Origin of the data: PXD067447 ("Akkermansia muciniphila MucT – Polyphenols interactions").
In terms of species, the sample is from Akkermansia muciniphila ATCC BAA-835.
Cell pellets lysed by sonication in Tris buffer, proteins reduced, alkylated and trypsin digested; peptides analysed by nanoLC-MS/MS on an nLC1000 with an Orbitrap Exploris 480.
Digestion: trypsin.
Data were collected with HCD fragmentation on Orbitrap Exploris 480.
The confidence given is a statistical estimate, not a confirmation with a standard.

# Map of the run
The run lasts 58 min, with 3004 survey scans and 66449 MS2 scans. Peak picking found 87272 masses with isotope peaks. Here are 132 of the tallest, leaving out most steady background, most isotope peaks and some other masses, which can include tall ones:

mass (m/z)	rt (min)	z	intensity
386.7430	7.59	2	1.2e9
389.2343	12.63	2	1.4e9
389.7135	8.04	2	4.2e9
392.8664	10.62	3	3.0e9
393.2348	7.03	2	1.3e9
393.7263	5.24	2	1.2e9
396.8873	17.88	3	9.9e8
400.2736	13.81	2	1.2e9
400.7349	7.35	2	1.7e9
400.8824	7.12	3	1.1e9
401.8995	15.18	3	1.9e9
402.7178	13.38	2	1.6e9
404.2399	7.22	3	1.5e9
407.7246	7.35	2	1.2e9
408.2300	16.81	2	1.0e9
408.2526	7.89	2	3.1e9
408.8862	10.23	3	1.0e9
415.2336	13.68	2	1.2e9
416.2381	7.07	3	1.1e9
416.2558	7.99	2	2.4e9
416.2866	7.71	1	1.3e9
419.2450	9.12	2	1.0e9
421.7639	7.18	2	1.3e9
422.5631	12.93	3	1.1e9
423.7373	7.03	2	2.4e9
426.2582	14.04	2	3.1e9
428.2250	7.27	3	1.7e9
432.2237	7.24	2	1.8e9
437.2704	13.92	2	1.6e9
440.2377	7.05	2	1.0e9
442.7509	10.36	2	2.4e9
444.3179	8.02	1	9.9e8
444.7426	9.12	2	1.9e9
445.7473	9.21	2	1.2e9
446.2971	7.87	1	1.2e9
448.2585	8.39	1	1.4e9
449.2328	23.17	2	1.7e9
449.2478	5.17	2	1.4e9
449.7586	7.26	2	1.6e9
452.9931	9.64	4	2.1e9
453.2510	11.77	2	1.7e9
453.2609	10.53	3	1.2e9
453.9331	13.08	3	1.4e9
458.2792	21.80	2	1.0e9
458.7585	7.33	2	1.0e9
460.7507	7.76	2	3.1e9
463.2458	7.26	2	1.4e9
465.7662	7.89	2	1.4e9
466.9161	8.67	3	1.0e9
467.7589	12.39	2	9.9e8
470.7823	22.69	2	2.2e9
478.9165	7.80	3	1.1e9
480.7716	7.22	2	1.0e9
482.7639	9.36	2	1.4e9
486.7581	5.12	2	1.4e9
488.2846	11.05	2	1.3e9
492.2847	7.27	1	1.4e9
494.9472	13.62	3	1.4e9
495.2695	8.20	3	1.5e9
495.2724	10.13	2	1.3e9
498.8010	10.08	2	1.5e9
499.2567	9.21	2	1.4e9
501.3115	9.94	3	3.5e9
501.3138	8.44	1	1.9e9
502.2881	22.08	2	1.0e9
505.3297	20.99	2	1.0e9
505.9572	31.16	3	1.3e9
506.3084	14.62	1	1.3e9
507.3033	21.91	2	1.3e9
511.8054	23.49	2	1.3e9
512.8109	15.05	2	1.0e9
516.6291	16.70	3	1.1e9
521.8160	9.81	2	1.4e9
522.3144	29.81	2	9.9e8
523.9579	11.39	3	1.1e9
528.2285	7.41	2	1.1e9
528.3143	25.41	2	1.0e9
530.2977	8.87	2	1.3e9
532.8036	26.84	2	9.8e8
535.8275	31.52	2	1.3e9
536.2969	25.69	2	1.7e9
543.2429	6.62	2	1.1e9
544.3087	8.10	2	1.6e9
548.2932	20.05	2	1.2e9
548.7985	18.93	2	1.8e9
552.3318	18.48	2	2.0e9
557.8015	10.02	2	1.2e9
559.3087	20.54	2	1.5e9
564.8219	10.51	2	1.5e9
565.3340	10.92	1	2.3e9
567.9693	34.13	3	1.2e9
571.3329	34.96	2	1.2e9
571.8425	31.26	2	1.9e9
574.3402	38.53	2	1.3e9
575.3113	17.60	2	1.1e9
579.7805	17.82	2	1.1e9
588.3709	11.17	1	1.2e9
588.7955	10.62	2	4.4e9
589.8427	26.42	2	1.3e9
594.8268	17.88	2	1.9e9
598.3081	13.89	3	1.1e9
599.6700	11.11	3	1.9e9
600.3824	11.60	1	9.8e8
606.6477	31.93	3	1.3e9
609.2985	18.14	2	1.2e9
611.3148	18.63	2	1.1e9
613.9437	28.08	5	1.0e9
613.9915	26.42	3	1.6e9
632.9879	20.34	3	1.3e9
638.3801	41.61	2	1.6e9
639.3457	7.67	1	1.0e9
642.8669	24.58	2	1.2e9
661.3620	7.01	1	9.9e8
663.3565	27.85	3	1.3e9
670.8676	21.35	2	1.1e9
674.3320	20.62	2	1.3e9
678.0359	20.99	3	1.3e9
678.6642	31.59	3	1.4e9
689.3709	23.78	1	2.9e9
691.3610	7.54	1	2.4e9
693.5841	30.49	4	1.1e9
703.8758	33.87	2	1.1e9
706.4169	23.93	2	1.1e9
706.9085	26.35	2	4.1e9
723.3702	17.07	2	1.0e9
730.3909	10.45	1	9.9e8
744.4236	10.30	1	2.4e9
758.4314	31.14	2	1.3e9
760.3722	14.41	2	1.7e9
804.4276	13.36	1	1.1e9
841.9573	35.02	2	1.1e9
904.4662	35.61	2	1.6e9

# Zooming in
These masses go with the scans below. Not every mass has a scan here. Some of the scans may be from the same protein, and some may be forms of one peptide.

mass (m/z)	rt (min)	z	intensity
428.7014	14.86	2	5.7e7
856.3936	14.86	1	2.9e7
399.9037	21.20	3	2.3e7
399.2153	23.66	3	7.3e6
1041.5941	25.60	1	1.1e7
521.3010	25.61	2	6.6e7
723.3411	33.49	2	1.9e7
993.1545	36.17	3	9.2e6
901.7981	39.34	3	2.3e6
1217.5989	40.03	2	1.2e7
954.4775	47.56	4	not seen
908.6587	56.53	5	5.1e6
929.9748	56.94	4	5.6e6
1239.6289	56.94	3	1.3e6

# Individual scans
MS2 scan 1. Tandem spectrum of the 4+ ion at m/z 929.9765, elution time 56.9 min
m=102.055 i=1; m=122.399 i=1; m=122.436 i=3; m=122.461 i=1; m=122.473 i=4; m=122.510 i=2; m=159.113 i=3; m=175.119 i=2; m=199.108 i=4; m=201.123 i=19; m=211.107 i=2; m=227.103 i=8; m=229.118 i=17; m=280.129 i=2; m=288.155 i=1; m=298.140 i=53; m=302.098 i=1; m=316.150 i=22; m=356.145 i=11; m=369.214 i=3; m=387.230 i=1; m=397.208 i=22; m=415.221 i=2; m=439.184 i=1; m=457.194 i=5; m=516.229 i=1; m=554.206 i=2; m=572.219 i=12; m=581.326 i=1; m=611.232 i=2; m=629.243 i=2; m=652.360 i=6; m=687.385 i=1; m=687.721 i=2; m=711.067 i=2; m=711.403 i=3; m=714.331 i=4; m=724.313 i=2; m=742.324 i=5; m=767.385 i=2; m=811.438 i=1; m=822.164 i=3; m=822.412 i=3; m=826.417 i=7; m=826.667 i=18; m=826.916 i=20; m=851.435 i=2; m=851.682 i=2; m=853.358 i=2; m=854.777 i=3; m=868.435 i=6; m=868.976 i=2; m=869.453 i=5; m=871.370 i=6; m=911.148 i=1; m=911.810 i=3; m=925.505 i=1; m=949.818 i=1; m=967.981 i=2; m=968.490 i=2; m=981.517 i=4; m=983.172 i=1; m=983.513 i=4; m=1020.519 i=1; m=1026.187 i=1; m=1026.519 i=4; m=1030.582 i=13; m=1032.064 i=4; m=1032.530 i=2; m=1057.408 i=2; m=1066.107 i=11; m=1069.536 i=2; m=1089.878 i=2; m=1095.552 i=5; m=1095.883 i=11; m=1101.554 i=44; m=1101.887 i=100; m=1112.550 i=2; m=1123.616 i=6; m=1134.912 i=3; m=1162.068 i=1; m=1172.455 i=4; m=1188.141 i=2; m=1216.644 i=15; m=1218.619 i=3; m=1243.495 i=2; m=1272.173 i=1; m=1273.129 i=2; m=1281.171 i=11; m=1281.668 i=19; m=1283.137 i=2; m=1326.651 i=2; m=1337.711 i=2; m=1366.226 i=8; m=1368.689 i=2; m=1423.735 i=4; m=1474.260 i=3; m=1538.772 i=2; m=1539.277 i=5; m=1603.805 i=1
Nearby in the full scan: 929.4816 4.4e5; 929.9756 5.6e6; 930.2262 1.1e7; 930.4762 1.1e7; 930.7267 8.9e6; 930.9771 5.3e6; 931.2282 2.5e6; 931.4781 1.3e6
Possible sequences: {"DLSVPEETDGLEGEDAPIIRLVQQMLTDAFKMR": "90%"}
Source protein: Type II secretion system protein E (Amuc_1586, B2ULL9)
Annotated peaks: y1 +R (175.12), y4 +FKM (581.33), y5 +A (652.36), y6 +D (767.39), y7 +T (868.44), y8 +L (981.52), y9 +M (1112.55), y11 +QQ (1368.69), y14++ +RLV (868.98), y15++ +I (925.51), y17++ +PI (1030.58), y17+++ (687.39), y18++ +A (1066.11), y18+++ (711.07), y19++ +D (1123.62), y20++ +E (1188.14), y21++ +G (1216.64), y21+++ (811.44), y22++ +E (1281.17), y23++ +L (1337.71), y24++ +G (1366.23), y24+++ (911.15), y25++ +D (1423.74), y26++ +T (1474.26), y26+++ (983.17), y27++ +E (1538.77), y27+++ (1026.19), y29+++ +PE (1101.55), b2 +DL (229.12), b3 +S (316.15), b4 +V (415.22), y9-NH3 (1095.55), y22-H2O++ (1272.17), b2-H2O (211.11), b3-H2O (298.14), b4-H2O (397.21), a2 (201.12), a3 (288.16), PE-CO internal (199.11), PE internal (227.10), GED internal (302.10), PEE internal (356.15), PEET internal (457.19), PEETD internal (572.22), PEETDG internal (629.24), imm. E (102.06), y17+++ isotope (687.72), y18+++ isotope (711.40), y26+++ isotope (983.51), y27+++ isotope (1026.52), y29+++ isotope (1101.89), y22++ isotope (1281.67), y27++ isotope (1539.28)

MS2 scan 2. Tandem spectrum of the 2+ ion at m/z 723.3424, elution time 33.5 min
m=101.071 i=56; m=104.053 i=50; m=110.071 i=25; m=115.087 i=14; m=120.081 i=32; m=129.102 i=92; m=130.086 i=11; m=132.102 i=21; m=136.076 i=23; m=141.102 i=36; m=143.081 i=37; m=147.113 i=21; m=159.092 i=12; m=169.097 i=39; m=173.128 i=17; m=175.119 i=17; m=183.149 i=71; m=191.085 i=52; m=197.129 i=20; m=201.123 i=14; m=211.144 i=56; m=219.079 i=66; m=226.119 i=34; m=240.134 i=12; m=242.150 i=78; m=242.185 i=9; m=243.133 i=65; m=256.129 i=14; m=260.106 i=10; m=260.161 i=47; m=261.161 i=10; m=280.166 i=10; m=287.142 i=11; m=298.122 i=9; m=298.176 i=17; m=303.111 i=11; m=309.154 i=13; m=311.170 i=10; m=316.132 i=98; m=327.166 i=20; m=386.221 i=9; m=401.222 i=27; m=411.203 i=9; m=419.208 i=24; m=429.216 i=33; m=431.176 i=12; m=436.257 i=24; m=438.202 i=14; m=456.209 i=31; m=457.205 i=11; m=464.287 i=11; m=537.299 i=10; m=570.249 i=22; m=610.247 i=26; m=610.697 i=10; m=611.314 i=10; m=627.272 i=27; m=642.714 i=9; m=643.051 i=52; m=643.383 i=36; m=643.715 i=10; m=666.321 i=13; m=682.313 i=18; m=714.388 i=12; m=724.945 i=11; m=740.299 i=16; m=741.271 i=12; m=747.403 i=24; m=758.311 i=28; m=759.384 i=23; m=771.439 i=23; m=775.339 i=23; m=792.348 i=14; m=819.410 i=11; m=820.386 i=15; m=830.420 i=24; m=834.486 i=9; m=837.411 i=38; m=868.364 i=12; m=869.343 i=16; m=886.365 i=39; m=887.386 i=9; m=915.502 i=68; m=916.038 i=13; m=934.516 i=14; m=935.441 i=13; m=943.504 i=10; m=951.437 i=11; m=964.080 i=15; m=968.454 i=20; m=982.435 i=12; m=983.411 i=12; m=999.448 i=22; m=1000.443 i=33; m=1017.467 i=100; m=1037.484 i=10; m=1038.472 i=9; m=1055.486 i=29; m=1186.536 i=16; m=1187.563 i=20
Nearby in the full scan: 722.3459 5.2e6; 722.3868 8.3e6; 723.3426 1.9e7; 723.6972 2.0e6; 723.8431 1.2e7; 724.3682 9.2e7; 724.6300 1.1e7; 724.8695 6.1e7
Possible sequences: {"SMPLPQTENGMQL": "99%"}
Source protein: FHA domain containing protein (Amuc_0726, B2UQ28)
Annotated peaks: y1 +L (132.10), y2 +Q (260.16), y7 (792.35), y9 +PQ (1017.47), b2 +SM (219.08), b3 +P (316.13), b4 +L (429.22), b10 (1055.49), y2-H2O (242.15), y2-NH3 (243.13), y9-H2O (999.45), y9-NH3 (1000.44), b3-H2O (298.12), b4-H2O (411.20), a2 (191.09), a4 (401.22), NGM internal (303.11), PQT-H2O internal (309.15), PQT internal (327.17), PLPQ internal (436.26), PQTE internal (456.21), PLPQT internal (537.30), PQTEN internal (570.25), PQTENG internal (627.27), imm. Q (101.07), imm. M (104.05)

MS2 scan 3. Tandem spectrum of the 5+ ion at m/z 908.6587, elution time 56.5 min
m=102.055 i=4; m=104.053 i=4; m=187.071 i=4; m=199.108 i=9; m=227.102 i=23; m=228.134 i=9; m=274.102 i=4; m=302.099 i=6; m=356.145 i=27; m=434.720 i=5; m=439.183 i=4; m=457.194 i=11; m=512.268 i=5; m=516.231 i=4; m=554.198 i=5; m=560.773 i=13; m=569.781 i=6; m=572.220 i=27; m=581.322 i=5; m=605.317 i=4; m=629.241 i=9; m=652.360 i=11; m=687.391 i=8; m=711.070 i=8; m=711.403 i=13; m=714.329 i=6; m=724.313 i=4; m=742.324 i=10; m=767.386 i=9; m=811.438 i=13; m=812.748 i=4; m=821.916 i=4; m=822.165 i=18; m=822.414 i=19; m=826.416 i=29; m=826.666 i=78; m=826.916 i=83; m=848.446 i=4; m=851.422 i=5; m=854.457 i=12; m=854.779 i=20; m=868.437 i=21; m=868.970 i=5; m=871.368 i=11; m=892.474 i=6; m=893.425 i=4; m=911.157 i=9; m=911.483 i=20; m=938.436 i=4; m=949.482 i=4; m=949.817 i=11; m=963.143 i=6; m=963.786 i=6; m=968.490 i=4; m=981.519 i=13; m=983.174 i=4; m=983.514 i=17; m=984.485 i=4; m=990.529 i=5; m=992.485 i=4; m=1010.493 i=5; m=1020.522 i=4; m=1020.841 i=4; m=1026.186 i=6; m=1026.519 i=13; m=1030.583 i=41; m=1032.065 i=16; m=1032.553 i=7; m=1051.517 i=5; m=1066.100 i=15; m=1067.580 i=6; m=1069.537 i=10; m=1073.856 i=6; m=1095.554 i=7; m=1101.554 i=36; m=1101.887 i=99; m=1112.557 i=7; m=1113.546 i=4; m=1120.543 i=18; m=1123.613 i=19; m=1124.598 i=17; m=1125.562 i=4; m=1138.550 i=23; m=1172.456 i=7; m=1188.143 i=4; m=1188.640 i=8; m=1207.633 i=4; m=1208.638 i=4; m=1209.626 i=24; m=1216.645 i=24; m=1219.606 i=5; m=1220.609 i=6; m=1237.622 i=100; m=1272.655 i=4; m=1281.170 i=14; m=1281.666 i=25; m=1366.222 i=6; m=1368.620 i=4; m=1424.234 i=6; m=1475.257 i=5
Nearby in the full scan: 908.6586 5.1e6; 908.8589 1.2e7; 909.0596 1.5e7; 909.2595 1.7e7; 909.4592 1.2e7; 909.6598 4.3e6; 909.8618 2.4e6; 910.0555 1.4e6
Compared with scan 1, the neutral mass is about 822.38 Da heavier. Shared peaks include that scan's y21++, y21+++, y22++, y24++, y24+++, y26+++, y27+++ and y29+++. Shifted by that mass: that scan's b2 to 1051.52 (b8 here), b3 to 1138.55 (b9 here), b4 to 1237.62 (b10 here).
Possible sequences: {"LNEFYRDLSVPEETDGLEGEDAPIIRLVQQMLTDAFKMR": "99%"}
Source protein: Type II secretion system protein E (Amuc_1586, B2ULL9)
Annotated peaks: y4 (581.32), y5 +A (652.36), y6 +D (767.39), y7 +T (868.44), y7++ (434.72), y8 +L (981.52), y9 +M (1112.56), y14++ (868.97), y17++ +PII (1030.58), y17+++ (687.39), y18++ +A (1066.10), y18+++ (711.07), y19++ +D (1123.61), y20++ +E (1188.14), y21++ +G (1216.65), y21+++ (811.44), y22++ +E (1281.17), y22+++ (854.46), y24++ +GL (1366.22), y24+++ (911.16), y25+++ +D (949.48), y26+++ +T (983.17), y27+++ +E (1026.19), y29+++ +PE (1101.55), b2 +LN (228.13), b7 (938.44), b8 +L (1051.52), b9 +S (1138.55), b9++ (569.78), b10 +V (1237.62), y7-NH3 (851.42), y21-H2O++ (1207.63), y22-NH3++ (1272.66), b9-H2O (1120.54), b9-H2O++ (560.77), b10-H2O (1219.61), b10-NH3 (1220.61), a10 (1209.63), TDG internal (274.10), GED internal (302.10), PEE internal (356.15), PEET internal (457.19), PEETD internal (572.22), PEETDG internal (629.24), imm. E (102.06), imm. M (104.05), y18+++ isotope (711.40), y25+++ isotope (949.82), y27+++ isotope (1026.52), y29+++ isotope (1101.89), y20++ isotope (1188.64), y22++ isotope (1281.67)

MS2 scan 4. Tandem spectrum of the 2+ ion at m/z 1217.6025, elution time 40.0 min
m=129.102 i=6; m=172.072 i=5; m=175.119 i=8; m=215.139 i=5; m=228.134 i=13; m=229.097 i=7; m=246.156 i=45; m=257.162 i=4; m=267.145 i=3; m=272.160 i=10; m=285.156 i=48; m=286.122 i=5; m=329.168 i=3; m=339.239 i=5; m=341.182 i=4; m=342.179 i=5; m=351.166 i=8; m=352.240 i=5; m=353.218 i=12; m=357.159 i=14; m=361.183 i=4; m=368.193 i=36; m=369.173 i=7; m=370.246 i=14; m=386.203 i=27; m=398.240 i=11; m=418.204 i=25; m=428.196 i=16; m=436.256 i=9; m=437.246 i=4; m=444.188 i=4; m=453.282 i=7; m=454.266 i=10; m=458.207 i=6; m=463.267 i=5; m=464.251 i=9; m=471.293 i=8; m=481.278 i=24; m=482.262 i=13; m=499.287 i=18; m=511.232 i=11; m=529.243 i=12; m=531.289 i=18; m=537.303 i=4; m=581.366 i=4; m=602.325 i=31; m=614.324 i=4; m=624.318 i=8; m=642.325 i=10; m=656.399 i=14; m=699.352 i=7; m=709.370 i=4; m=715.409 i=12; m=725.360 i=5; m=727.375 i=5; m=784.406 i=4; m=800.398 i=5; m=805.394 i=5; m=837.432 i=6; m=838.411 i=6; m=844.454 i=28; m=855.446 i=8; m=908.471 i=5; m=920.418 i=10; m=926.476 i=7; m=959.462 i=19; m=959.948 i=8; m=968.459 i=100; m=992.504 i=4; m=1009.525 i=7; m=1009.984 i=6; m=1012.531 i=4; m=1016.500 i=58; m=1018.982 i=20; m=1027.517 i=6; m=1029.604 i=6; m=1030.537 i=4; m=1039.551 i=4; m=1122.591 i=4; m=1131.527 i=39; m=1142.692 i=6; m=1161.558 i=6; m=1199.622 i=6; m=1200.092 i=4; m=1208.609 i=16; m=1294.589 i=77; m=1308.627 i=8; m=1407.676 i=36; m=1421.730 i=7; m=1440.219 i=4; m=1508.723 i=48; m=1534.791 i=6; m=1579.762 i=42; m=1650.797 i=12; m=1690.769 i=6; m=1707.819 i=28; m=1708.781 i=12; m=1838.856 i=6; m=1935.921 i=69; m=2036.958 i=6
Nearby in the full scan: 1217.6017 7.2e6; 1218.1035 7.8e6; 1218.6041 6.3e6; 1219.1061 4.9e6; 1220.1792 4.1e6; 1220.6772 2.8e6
Possible sequences: {"INGLTPMGAATLYDGDEIALGDAR": "99%"}
Source protein: FHA domain containing protein (Amuc_0726, B2UQ28)
Annotated peaks: y1 +R (175.12), y2 +A (246.16), y3 +D (361.18), y4 +G (418.20), y5 +L (531.29), y6 +A (602.33), y7 +I (715.41), y8 +E (844.45), y10 +GD (1016.50), y11 +D (1131.53), y12 +Y (1294.59), y13 +L (1407.68), y14 +T (1508.72), y15 +A (1579.76), y16 +A (1650.80), y17 +G (1707.82), y18 +M (1838.86), y19 +P (1935.92), y19++ (968.46), y20 +T (2036.96), y20++ (1018.98), b2 +IN (228.13), b3 +G (285.16), b4 +L (398.24), b5 +T (499.29), b7 +PM (727.38), b8 +G (784.41), b9 +A (855.45), b10 +A (926.48), b11 +T (1027.52), y19-NH3++ (959.95), y20-H2O++ (1009.98), b3-H2O (267.15), b5-H2O (481.28), b5-NH3 (482.26), b7-H2O (709.37), b9-H2O (837.43), b9-NH3 (838.41), b10-H2O (908.47), b12-H2O (1122.59), a3 (257.16), a4 (370.25), a5 (471.29), NG internal (172.07), LT internal (215.14), GLT internal (272.16), PMG internal (286.12), PMGA internal (357.16), NGLT internal (386.20), PMGAA internal (428.20), PMGAAT internal (529.24)

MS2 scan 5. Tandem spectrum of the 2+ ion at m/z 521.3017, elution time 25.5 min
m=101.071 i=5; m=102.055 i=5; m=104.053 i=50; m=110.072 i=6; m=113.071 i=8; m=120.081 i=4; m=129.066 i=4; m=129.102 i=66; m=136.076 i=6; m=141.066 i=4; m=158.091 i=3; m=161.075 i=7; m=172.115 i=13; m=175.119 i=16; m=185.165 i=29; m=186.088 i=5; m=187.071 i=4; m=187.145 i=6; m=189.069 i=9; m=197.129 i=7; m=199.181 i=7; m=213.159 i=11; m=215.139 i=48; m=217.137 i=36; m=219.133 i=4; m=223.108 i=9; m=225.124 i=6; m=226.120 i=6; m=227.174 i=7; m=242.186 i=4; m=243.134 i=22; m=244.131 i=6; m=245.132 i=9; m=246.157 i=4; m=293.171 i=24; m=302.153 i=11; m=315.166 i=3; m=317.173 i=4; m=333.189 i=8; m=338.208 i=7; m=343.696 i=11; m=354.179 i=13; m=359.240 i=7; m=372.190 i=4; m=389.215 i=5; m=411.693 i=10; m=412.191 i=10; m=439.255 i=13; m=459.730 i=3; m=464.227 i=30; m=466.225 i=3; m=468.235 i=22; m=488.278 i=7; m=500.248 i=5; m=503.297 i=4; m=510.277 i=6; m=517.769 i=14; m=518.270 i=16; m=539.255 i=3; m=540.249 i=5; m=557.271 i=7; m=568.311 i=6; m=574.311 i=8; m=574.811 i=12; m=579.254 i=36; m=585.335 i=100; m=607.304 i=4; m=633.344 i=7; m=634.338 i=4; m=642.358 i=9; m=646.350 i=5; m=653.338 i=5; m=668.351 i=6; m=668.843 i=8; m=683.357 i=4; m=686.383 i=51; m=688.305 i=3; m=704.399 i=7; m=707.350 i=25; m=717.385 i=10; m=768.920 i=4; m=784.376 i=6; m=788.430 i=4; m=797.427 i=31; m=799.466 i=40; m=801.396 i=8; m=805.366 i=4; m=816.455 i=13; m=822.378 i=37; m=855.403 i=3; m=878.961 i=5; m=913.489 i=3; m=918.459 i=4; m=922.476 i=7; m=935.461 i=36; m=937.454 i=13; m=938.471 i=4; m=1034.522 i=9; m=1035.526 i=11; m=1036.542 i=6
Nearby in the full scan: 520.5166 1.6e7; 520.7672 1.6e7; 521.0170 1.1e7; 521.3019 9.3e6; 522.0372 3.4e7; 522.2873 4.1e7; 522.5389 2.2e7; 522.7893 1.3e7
Possible sequences: {"ELITPELAR": "99%"}
Source protein: Type II secretion system protein E (Amuc_1586, B2ULL9)
Annotated peaks: y1 +R (175.12), y2 +A (246.16), y3 +L (359.24), y4 +E (488.28), y5 +P (585.34), y5++ (293.17), y6 +T (686.38), y6++ (343.70), y7 +I (799.47), b2 +EL (243.13), b6 (683.36), y1-NH3 (158.09), y5-NH3 (568.31), b2-H2O (225.12), b3-H2O (338.21), b4-H2O (439.26), a1 (102.06), a2 (215.14)
Probably co-isolated: MIKGEGQGMLVLDKDMSAR, charge 4, m/z 520.52; its peaks: b2 (245.13), y3 (333.19), y4 (464.23), y5 (579.25), y6 (707.35), b8 (801.40), y7 (822.38), y8 (935.46), y9 (1034.52)

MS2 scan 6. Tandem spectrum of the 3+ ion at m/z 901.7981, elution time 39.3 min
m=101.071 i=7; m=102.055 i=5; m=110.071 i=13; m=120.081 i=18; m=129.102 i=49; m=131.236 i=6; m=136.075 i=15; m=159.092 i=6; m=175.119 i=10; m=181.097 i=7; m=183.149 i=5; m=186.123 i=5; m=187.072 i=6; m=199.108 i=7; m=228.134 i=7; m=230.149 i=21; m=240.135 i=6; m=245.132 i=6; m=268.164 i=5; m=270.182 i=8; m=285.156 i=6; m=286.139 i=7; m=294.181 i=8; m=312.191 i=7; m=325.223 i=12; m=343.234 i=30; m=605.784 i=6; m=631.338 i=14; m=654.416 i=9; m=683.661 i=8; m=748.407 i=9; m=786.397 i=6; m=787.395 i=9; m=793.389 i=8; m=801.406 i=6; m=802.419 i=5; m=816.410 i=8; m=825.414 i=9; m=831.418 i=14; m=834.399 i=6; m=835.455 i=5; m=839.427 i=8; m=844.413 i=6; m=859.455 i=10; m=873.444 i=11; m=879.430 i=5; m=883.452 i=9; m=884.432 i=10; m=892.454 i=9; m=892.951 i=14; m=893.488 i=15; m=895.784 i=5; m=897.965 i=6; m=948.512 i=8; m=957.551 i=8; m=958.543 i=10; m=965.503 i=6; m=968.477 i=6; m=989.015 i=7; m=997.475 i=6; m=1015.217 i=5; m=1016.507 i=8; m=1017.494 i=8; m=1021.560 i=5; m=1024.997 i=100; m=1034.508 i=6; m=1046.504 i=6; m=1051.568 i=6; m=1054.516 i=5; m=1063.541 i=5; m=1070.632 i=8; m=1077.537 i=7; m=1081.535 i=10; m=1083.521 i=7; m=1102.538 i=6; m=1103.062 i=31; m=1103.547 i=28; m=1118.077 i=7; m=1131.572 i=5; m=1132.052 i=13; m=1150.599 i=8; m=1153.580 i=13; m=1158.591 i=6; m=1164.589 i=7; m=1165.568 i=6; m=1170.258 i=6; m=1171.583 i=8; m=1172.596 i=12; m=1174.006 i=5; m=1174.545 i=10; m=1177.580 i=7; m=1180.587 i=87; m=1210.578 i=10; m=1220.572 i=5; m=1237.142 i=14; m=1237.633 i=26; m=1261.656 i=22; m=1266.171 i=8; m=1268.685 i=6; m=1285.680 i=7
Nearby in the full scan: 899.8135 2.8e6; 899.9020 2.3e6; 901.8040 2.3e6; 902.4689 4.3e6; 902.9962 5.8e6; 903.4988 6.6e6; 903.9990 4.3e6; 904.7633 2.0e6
Relative to scan 4, the neutral mass is about 269.18 Da heavier. Shared peaks include that scan's b2, b3 and y1. Shifted by that mass, divided by the ion's charge: that scan's y10 to 1285.68 (y12 here), y19++ to 1103.06 (y21++ here), y20++ to 1153.58 (y22++ here).
Possible sequences: {"INGLTPMGAATLYDGDEIALGDARLR": "90%"}
Source protein: FHA domain containing protein (Amuc_0726, B2UQ28)
Annotated peaks: y1 +R (175.12), y12 (1285.68), y19++ (989.02), y20++ +M (1054.52), y21++ +P (1103.06), y22++ +T (1153.58), b2 +IN (228.13), b3 +G (285.16), y12-NH3 (1268.69), precursor-H2O+++ (895.78), imm. E (102.06), imm. Y (136.08)

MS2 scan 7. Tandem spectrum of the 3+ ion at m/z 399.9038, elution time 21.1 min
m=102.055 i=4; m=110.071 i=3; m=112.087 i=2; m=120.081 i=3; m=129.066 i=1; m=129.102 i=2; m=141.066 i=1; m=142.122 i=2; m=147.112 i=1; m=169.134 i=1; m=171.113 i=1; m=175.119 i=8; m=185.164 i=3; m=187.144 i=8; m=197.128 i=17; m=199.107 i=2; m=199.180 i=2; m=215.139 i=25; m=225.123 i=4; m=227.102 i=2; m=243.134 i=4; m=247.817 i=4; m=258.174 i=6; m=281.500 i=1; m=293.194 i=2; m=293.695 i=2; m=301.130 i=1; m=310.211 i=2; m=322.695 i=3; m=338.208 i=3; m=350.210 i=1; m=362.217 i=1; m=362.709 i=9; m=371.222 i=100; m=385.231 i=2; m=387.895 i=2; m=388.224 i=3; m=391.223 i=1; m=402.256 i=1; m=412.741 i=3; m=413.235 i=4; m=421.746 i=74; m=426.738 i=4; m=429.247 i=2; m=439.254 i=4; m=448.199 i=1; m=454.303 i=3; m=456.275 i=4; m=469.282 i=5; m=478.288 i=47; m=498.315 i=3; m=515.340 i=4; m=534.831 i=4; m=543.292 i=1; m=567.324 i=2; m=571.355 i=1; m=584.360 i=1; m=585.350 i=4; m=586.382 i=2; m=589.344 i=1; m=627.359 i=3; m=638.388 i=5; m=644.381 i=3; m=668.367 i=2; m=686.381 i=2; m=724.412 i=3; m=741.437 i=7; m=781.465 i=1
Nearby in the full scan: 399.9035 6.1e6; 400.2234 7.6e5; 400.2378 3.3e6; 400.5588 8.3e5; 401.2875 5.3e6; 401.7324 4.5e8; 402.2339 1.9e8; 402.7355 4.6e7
Compared with scan 5, this peptide measures about 156.10 Da heavier. The peaks in common include that scan's b2 and y1. Shifted by that mass, divided by the ion's charge: scan 5's y2 to 402.26 (y3 here), y3 to 515.34 (y4 here), y4 to 644.38 (y5 here), y5 to 741.44 (y6 here), y5++ to 371.22 (y6++ here).
Possible sequences: {"ELITPELARR": "99%"}
Source protein: Type II secretion system protein E (Amuc_1586, B2ULL9)
Annotated peaks: y1 +R (175.12), y3 +AR (402.26), y4 +L (515.34), y4++ (258.17), y5 +E (644.38), y5++ (322.70), y6 +P (741.44), y6++ (371.22), y7++ +T (421.75), y7+++ (281.50), y8++ +I (478.29), y9++ +L (534.83), b2 +EL (243.13), y3-NH3 (385.23), y4-NH3 (498.32), y5-NH3 (627.36), y6-NH3 (724.41), y6-H2O++ (362.22), y6-NH3++ (362.71), y7-H2O++ (412.74), y7-NH3++ (413.24), y8-H2O++ (469.28), b2-H2O (225.12), b3-H2O (338.21), b4-H2O (439.25), a1 (102.06), a2 (215.14), TP-CO internal (171.11), TP internal (199.11), PE internal (227.10), PELAR internal (567.32), imm. R-NH3 (112.09)

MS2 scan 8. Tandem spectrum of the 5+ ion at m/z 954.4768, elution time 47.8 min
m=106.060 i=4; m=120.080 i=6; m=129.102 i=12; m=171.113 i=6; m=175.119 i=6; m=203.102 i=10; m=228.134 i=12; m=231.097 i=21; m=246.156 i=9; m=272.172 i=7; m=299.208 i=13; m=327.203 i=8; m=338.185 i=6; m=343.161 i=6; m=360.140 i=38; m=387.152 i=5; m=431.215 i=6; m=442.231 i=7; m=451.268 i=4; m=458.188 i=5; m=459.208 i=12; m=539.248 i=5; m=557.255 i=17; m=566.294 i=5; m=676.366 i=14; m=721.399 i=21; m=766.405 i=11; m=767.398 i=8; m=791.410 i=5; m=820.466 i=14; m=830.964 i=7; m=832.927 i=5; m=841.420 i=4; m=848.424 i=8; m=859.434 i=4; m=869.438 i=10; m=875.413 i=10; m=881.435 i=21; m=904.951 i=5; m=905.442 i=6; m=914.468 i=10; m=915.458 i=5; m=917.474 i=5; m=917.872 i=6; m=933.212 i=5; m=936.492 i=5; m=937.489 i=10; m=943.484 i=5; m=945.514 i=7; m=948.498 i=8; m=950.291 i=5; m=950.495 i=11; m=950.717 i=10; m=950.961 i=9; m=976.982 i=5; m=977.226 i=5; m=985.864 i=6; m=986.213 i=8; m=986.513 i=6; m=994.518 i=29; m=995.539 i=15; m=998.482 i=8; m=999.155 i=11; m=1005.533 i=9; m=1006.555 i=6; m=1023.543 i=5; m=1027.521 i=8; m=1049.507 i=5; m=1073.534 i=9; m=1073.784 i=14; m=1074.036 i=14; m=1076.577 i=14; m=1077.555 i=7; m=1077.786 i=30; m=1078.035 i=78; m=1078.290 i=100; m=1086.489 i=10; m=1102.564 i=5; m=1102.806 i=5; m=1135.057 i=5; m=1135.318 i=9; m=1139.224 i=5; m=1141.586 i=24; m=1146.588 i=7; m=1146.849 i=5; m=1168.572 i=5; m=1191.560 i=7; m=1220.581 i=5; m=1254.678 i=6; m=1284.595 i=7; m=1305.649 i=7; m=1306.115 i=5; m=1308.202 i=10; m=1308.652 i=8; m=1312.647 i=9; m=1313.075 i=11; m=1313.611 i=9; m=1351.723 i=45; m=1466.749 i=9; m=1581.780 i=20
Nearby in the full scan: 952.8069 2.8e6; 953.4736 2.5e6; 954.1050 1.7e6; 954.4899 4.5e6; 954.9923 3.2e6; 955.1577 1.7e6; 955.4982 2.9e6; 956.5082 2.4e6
Possible sequences: unidentified
Seems to contain ions of: VAGVDDPLFLDSLDIYR, charge 2, m/z 954.49; its peaks: b2 (171.11), y1 (175.12), b3 (228.13), b4 (327.20), y2 (338.19), b5 (442.23), y3 (451.27), b6 (557.26), y4 (566.29), y6 (766.41), b8 (767.40), y7 (881.44), y8 (994.52), y9 (1141.59), y10 (1254.68), y11 (1351.72), y12 (1466.75), y13 (1581.78)

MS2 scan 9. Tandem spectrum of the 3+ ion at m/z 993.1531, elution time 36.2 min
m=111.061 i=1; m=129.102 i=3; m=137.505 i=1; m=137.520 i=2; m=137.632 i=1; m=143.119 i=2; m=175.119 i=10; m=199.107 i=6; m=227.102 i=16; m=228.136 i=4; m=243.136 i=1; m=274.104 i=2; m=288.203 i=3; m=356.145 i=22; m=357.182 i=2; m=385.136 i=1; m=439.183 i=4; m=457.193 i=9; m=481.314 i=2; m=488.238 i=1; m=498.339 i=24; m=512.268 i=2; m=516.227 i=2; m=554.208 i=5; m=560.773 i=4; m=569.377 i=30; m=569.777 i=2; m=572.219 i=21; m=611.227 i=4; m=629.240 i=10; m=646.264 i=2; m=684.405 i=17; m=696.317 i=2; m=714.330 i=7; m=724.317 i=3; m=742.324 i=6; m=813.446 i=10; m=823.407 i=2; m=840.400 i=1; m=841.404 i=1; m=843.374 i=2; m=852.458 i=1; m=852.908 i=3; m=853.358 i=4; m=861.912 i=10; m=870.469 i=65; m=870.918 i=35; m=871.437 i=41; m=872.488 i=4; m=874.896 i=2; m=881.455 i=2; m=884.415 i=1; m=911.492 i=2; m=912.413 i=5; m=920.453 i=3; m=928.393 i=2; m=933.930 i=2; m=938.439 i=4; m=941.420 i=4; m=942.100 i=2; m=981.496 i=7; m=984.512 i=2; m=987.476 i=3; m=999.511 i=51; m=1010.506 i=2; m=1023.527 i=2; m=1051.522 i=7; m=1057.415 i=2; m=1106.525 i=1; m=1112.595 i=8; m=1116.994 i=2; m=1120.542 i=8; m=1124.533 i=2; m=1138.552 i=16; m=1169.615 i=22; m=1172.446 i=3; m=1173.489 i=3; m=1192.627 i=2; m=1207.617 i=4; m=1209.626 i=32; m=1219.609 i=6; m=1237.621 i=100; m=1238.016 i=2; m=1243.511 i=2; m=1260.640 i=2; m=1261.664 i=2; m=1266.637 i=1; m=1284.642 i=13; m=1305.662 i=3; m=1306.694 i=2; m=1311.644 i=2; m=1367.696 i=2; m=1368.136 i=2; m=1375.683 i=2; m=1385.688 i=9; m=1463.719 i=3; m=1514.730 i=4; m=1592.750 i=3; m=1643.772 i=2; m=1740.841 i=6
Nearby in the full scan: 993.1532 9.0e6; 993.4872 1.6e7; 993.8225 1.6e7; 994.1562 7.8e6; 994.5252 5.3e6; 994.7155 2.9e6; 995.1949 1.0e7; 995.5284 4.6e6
Relative to scan 3, the neutral mass is about 1561.82 Da lighter. Recurring here: scan 3's b2, b7, b8, b9, b9++ and b10.
Possible sequences: {"LNEFYRDLSVPEETDGLEGEDAPIIR": "99%"}
Source protein: Type II secretion system protein E (Amuc_1586, B2ULL9)
Annotated peaks: y1 +R (175.12), y2 +I (288.20), y4 +PI (498.34), y5 +A (569.38), y6 +D (684.41), y7 +E (813.45), y8 +G (870.47), y9 +E (999.51), y10 +L (1112.60), y11 +G (1169.62), y12 +D (1284.64), y13 +T (1385.69), y14 +E (1514.73), y15 +E (1643.77), y16 +P (1740.84), y16++ (870.92), y17++ +V (920.45), b2 +LN (228.14), b6 (823.41), b7 +D (938.44), b8 +L (1051.52), b9 +S (1138.55), b9++ (569.78), b10 +V (1237.62), b12 +PE (1463.72), b13 +E (1592.75), y4-NH3 (481.31), y8-H2O (852.46), y9-H2O (981.50), y12-H2O (1266.64), y16-H2O++ (861.91), b9-H2O (1120.54), b9-H2O++ (560.77), b10-H2O (1219.61), a8 (1023.53), a10 (1209.63), precursor-NH3+++ (987.48), PE-CO internal (199.11), PE internal (227.10), LE internal (243.14), TDG internal (274.10), PEE internal (356.15), PEET internal (457.19), PEETD internal (572.22), PEETDG internal (629.24)

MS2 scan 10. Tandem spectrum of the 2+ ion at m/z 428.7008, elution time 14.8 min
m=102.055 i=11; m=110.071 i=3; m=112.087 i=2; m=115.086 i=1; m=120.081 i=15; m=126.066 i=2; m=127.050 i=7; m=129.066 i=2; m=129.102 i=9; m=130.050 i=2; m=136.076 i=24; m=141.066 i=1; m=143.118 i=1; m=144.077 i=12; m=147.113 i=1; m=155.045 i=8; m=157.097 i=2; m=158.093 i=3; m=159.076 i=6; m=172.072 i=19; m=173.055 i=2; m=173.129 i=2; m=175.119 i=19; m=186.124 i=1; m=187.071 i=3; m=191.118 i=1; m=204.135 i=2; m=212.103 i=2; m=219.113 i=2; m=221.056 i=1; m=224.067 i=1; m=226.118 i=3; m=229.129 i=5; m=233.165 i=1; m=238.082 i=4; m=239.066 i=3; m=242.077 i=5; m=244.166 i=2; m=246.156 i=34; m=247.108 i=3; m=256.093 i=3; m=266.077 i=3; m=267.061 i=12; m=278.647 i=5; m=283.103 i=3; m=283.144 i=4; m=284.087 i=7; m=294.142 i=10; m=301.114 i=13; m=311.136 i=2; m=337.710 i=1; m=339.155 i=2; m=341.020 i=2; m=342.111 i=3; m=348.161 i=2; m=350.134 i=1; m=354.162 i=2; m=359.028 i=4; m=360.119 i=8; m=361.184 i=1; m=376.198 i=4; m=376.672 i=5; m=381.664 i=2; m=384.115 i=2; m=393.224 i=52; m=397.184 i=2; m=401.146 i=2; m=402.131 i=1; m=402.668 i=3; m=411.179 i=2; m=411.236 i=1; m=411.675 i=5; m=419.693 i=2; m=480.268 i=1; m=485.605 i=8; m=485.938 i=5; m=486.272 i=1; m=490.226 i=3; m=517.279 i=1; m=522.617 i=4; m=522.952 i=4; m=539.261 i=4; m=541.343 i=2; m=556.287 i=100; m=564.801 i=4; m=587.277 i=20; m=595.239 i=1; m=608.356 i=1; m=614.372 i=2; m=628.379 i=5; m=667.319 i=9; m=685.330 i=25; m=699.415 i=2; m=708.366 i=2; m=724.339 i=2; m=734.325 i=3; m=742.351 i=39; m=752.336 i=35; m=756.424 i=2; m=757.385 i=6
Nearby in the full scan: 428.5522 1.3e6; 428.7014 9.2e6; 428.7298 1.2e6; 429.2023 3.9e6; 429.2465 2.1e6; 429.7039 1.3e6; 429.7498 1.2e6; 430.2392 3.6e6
Possible sequences: {"NGEYFAR": "99%"}
Source protein: FHA domain containing protein (Amuc_0726, B2UQ28)
Annotated peaks: y1 +R (175.12), y2 +A (246.16), y3 +F (393.22), y4 +Y (556.29), y4++ (278.65), y5 +E (685.33), y6 +G (742.35), b2 +NG (172.07), b3 +E (301.11), y1-NH3 (158.09), y2-NH3 (229.13), y3-NH3 (376.20), y4-NH3 (539.26), y5-H2O (667.32), y6-H2O (724.34), b2-NH3 (155.05), b3-H2O (283.10), b3-NH3 (284.09), a2 (144.08), precursor-H2O++ (419.69), GE-CO internal (159.08), GE internal (187.07), FA-CO internal (191.12), FA internal (219.11), YF-CO internal (283.14), YF internal (311.14), GEY internal (350.13), imm. E (102.06), imm. R-NH3 (112.09), imm. F (120.08), imm. Y (136.08)
Probably co-isolated: VGLPEDAR, charge 2, m/z 428.73; its peaks: b2 (157.10), y3 (361.18), y4 (490.23), y5 (587.28), y7 (757.39)

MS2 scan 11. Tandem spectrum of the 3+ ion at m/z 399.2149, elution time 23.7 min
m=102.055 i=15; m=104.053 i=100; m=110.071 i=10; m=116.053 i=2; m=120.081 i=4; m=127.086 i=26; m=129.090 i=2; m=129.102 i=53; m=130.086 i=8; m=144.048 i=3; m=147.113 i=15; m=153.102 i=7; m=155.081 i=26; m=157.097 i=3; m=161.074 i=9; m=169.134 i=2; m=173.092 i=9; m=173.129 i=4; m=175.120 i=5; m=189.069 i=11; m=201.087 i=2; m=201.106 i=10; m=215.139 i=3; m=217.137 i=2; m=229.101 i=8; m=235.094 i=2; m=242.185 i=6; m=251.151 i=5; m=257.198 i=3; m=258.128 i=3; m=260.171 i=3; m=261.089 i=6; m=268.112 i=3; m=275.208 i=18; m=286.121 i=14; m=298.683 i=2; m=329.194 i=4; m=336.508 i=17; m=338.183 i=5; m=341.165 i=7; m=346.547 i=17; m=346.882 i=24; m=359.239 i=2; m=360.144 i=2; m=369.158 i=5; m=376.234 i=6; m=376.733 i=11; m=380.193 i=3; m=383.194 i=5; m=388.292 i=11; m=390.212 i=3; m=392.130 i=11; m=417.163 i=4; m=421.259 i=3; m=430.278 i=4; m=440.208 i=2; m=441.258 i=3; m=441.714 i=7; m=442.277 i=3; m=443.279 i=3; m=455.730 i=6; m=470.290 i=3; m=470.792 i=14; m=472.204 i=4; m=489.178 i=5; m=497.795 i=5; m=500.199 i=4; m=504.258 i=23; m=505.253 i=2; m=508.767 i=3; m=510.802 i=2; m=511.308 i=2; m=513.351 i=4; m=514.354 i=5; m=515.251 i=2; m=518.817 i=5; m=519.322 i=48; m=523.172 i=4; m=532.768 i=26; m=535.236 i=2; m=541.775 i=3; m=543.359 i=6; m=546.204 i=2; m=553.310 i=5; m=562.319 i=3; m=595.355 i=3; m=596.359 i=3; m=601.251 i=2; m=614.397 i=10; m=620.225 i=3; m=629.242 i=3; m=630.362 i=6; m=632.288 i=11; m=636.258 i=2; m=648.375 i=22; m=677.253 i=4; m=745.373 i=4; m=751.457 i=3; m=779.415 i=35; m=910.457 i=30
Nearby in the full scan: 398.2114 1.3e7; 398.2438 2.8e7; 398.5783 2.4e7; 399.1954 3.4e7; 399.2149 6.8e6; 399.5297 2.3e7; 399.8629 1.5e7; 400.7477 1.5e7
Possible sequences: {"LSIHLPDGSEK": "90%"}
Source protein: FHA domain containing protein (Amuc_0726, B2UQ28)
Annotated peaks: y1 +K (147.11), y5 (535.24), y6 +P (632.29), y7 +L (745.37), y8++ +H (441.71), y10++ +SI (541.78), y1-H2O (129.10), y1-NH3 (130.09), y3-H2O++ (173.09), y10-H2O++ (532.77), a2 (173.13), imm. E (102.06), imm. H (110.07)
Probably co-isolated: MGPMMEMIKK, charge 3, m/z 399.20; its peaks: b2 (189.07), y2 (275.21), b3 (286.12), y3 (388.29), b4 (417.16), y5 (648.38), y6 (779.42), y7 (910.46)

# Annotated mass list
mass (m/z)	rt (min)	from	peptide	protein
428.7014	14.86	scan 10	NGEYFAR	FHA domain containing protein (B2UQ28)
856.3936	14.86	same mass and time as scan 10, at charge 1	NGEYFAR	FHA domain containing protein (B2UQ28)
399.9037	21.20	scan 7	ELITPELARR	Type II secretion system protein E (B2ULL9)
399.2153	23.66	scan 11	LSIHLPDGSEK	FHA domain containing protein (B2UQ28)
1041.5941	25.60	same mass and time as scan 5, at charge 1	ELITPELAR	Type II secretion system protein E (B2ULL9)
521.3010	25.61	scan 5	ELITPELAR	Type II secretion system protein E (B2ULL9)
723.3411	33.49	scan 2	SMPLPQTENGMQL	FHA domain containing protein (B2UQ28)
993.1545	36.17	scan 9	LNEFYRDLSVPEETDGLEGEDAPIIR	Type II secretion system protein E (B2ULL9)
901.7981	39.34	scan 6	INGLTPMGAATLYDGDEIALGDARLR	FHA domain containing protein (B2UQ28)
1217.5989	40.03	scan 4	INGLTPMGAATLYDGDEIALGDAR	FHA domain containing protein (B2UQ28)
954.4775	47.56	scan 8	unlabelled	-
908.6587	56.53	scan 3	LNEFYRDLSVPEETDGLEGEDAPIIRLVQQMLTDAFKMR	Type II secretion system protein E (B2ULL9)
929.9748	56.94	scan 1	DLSVPEETDGLEGEDAPIIRLVQQMLTDAFKMR	Type II secretion system protein E (B2ULL9)
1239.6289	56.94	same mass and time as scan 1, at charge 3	DLSVPEETDGLEGEDAPIIRLVQQMLTDAFKMR	Type II secretion system protein E (B2ULL9)

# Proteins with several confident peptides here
- Scans 1, 3, 5, 7 and 9: 5 peptides of Type II secretion system protein E (Amuc_1586, B2ULL9). These scans cover residues 77-86 and 137-175 of its 546 residues.
- Scans 2, 4, 6, 10 and 11: 5 peptides of FHA domain containing protein (Amuc_0726, B2UQ28). These scans cover residues 4-14, 21-27, 70-95 and 186-198 of its 198 residues.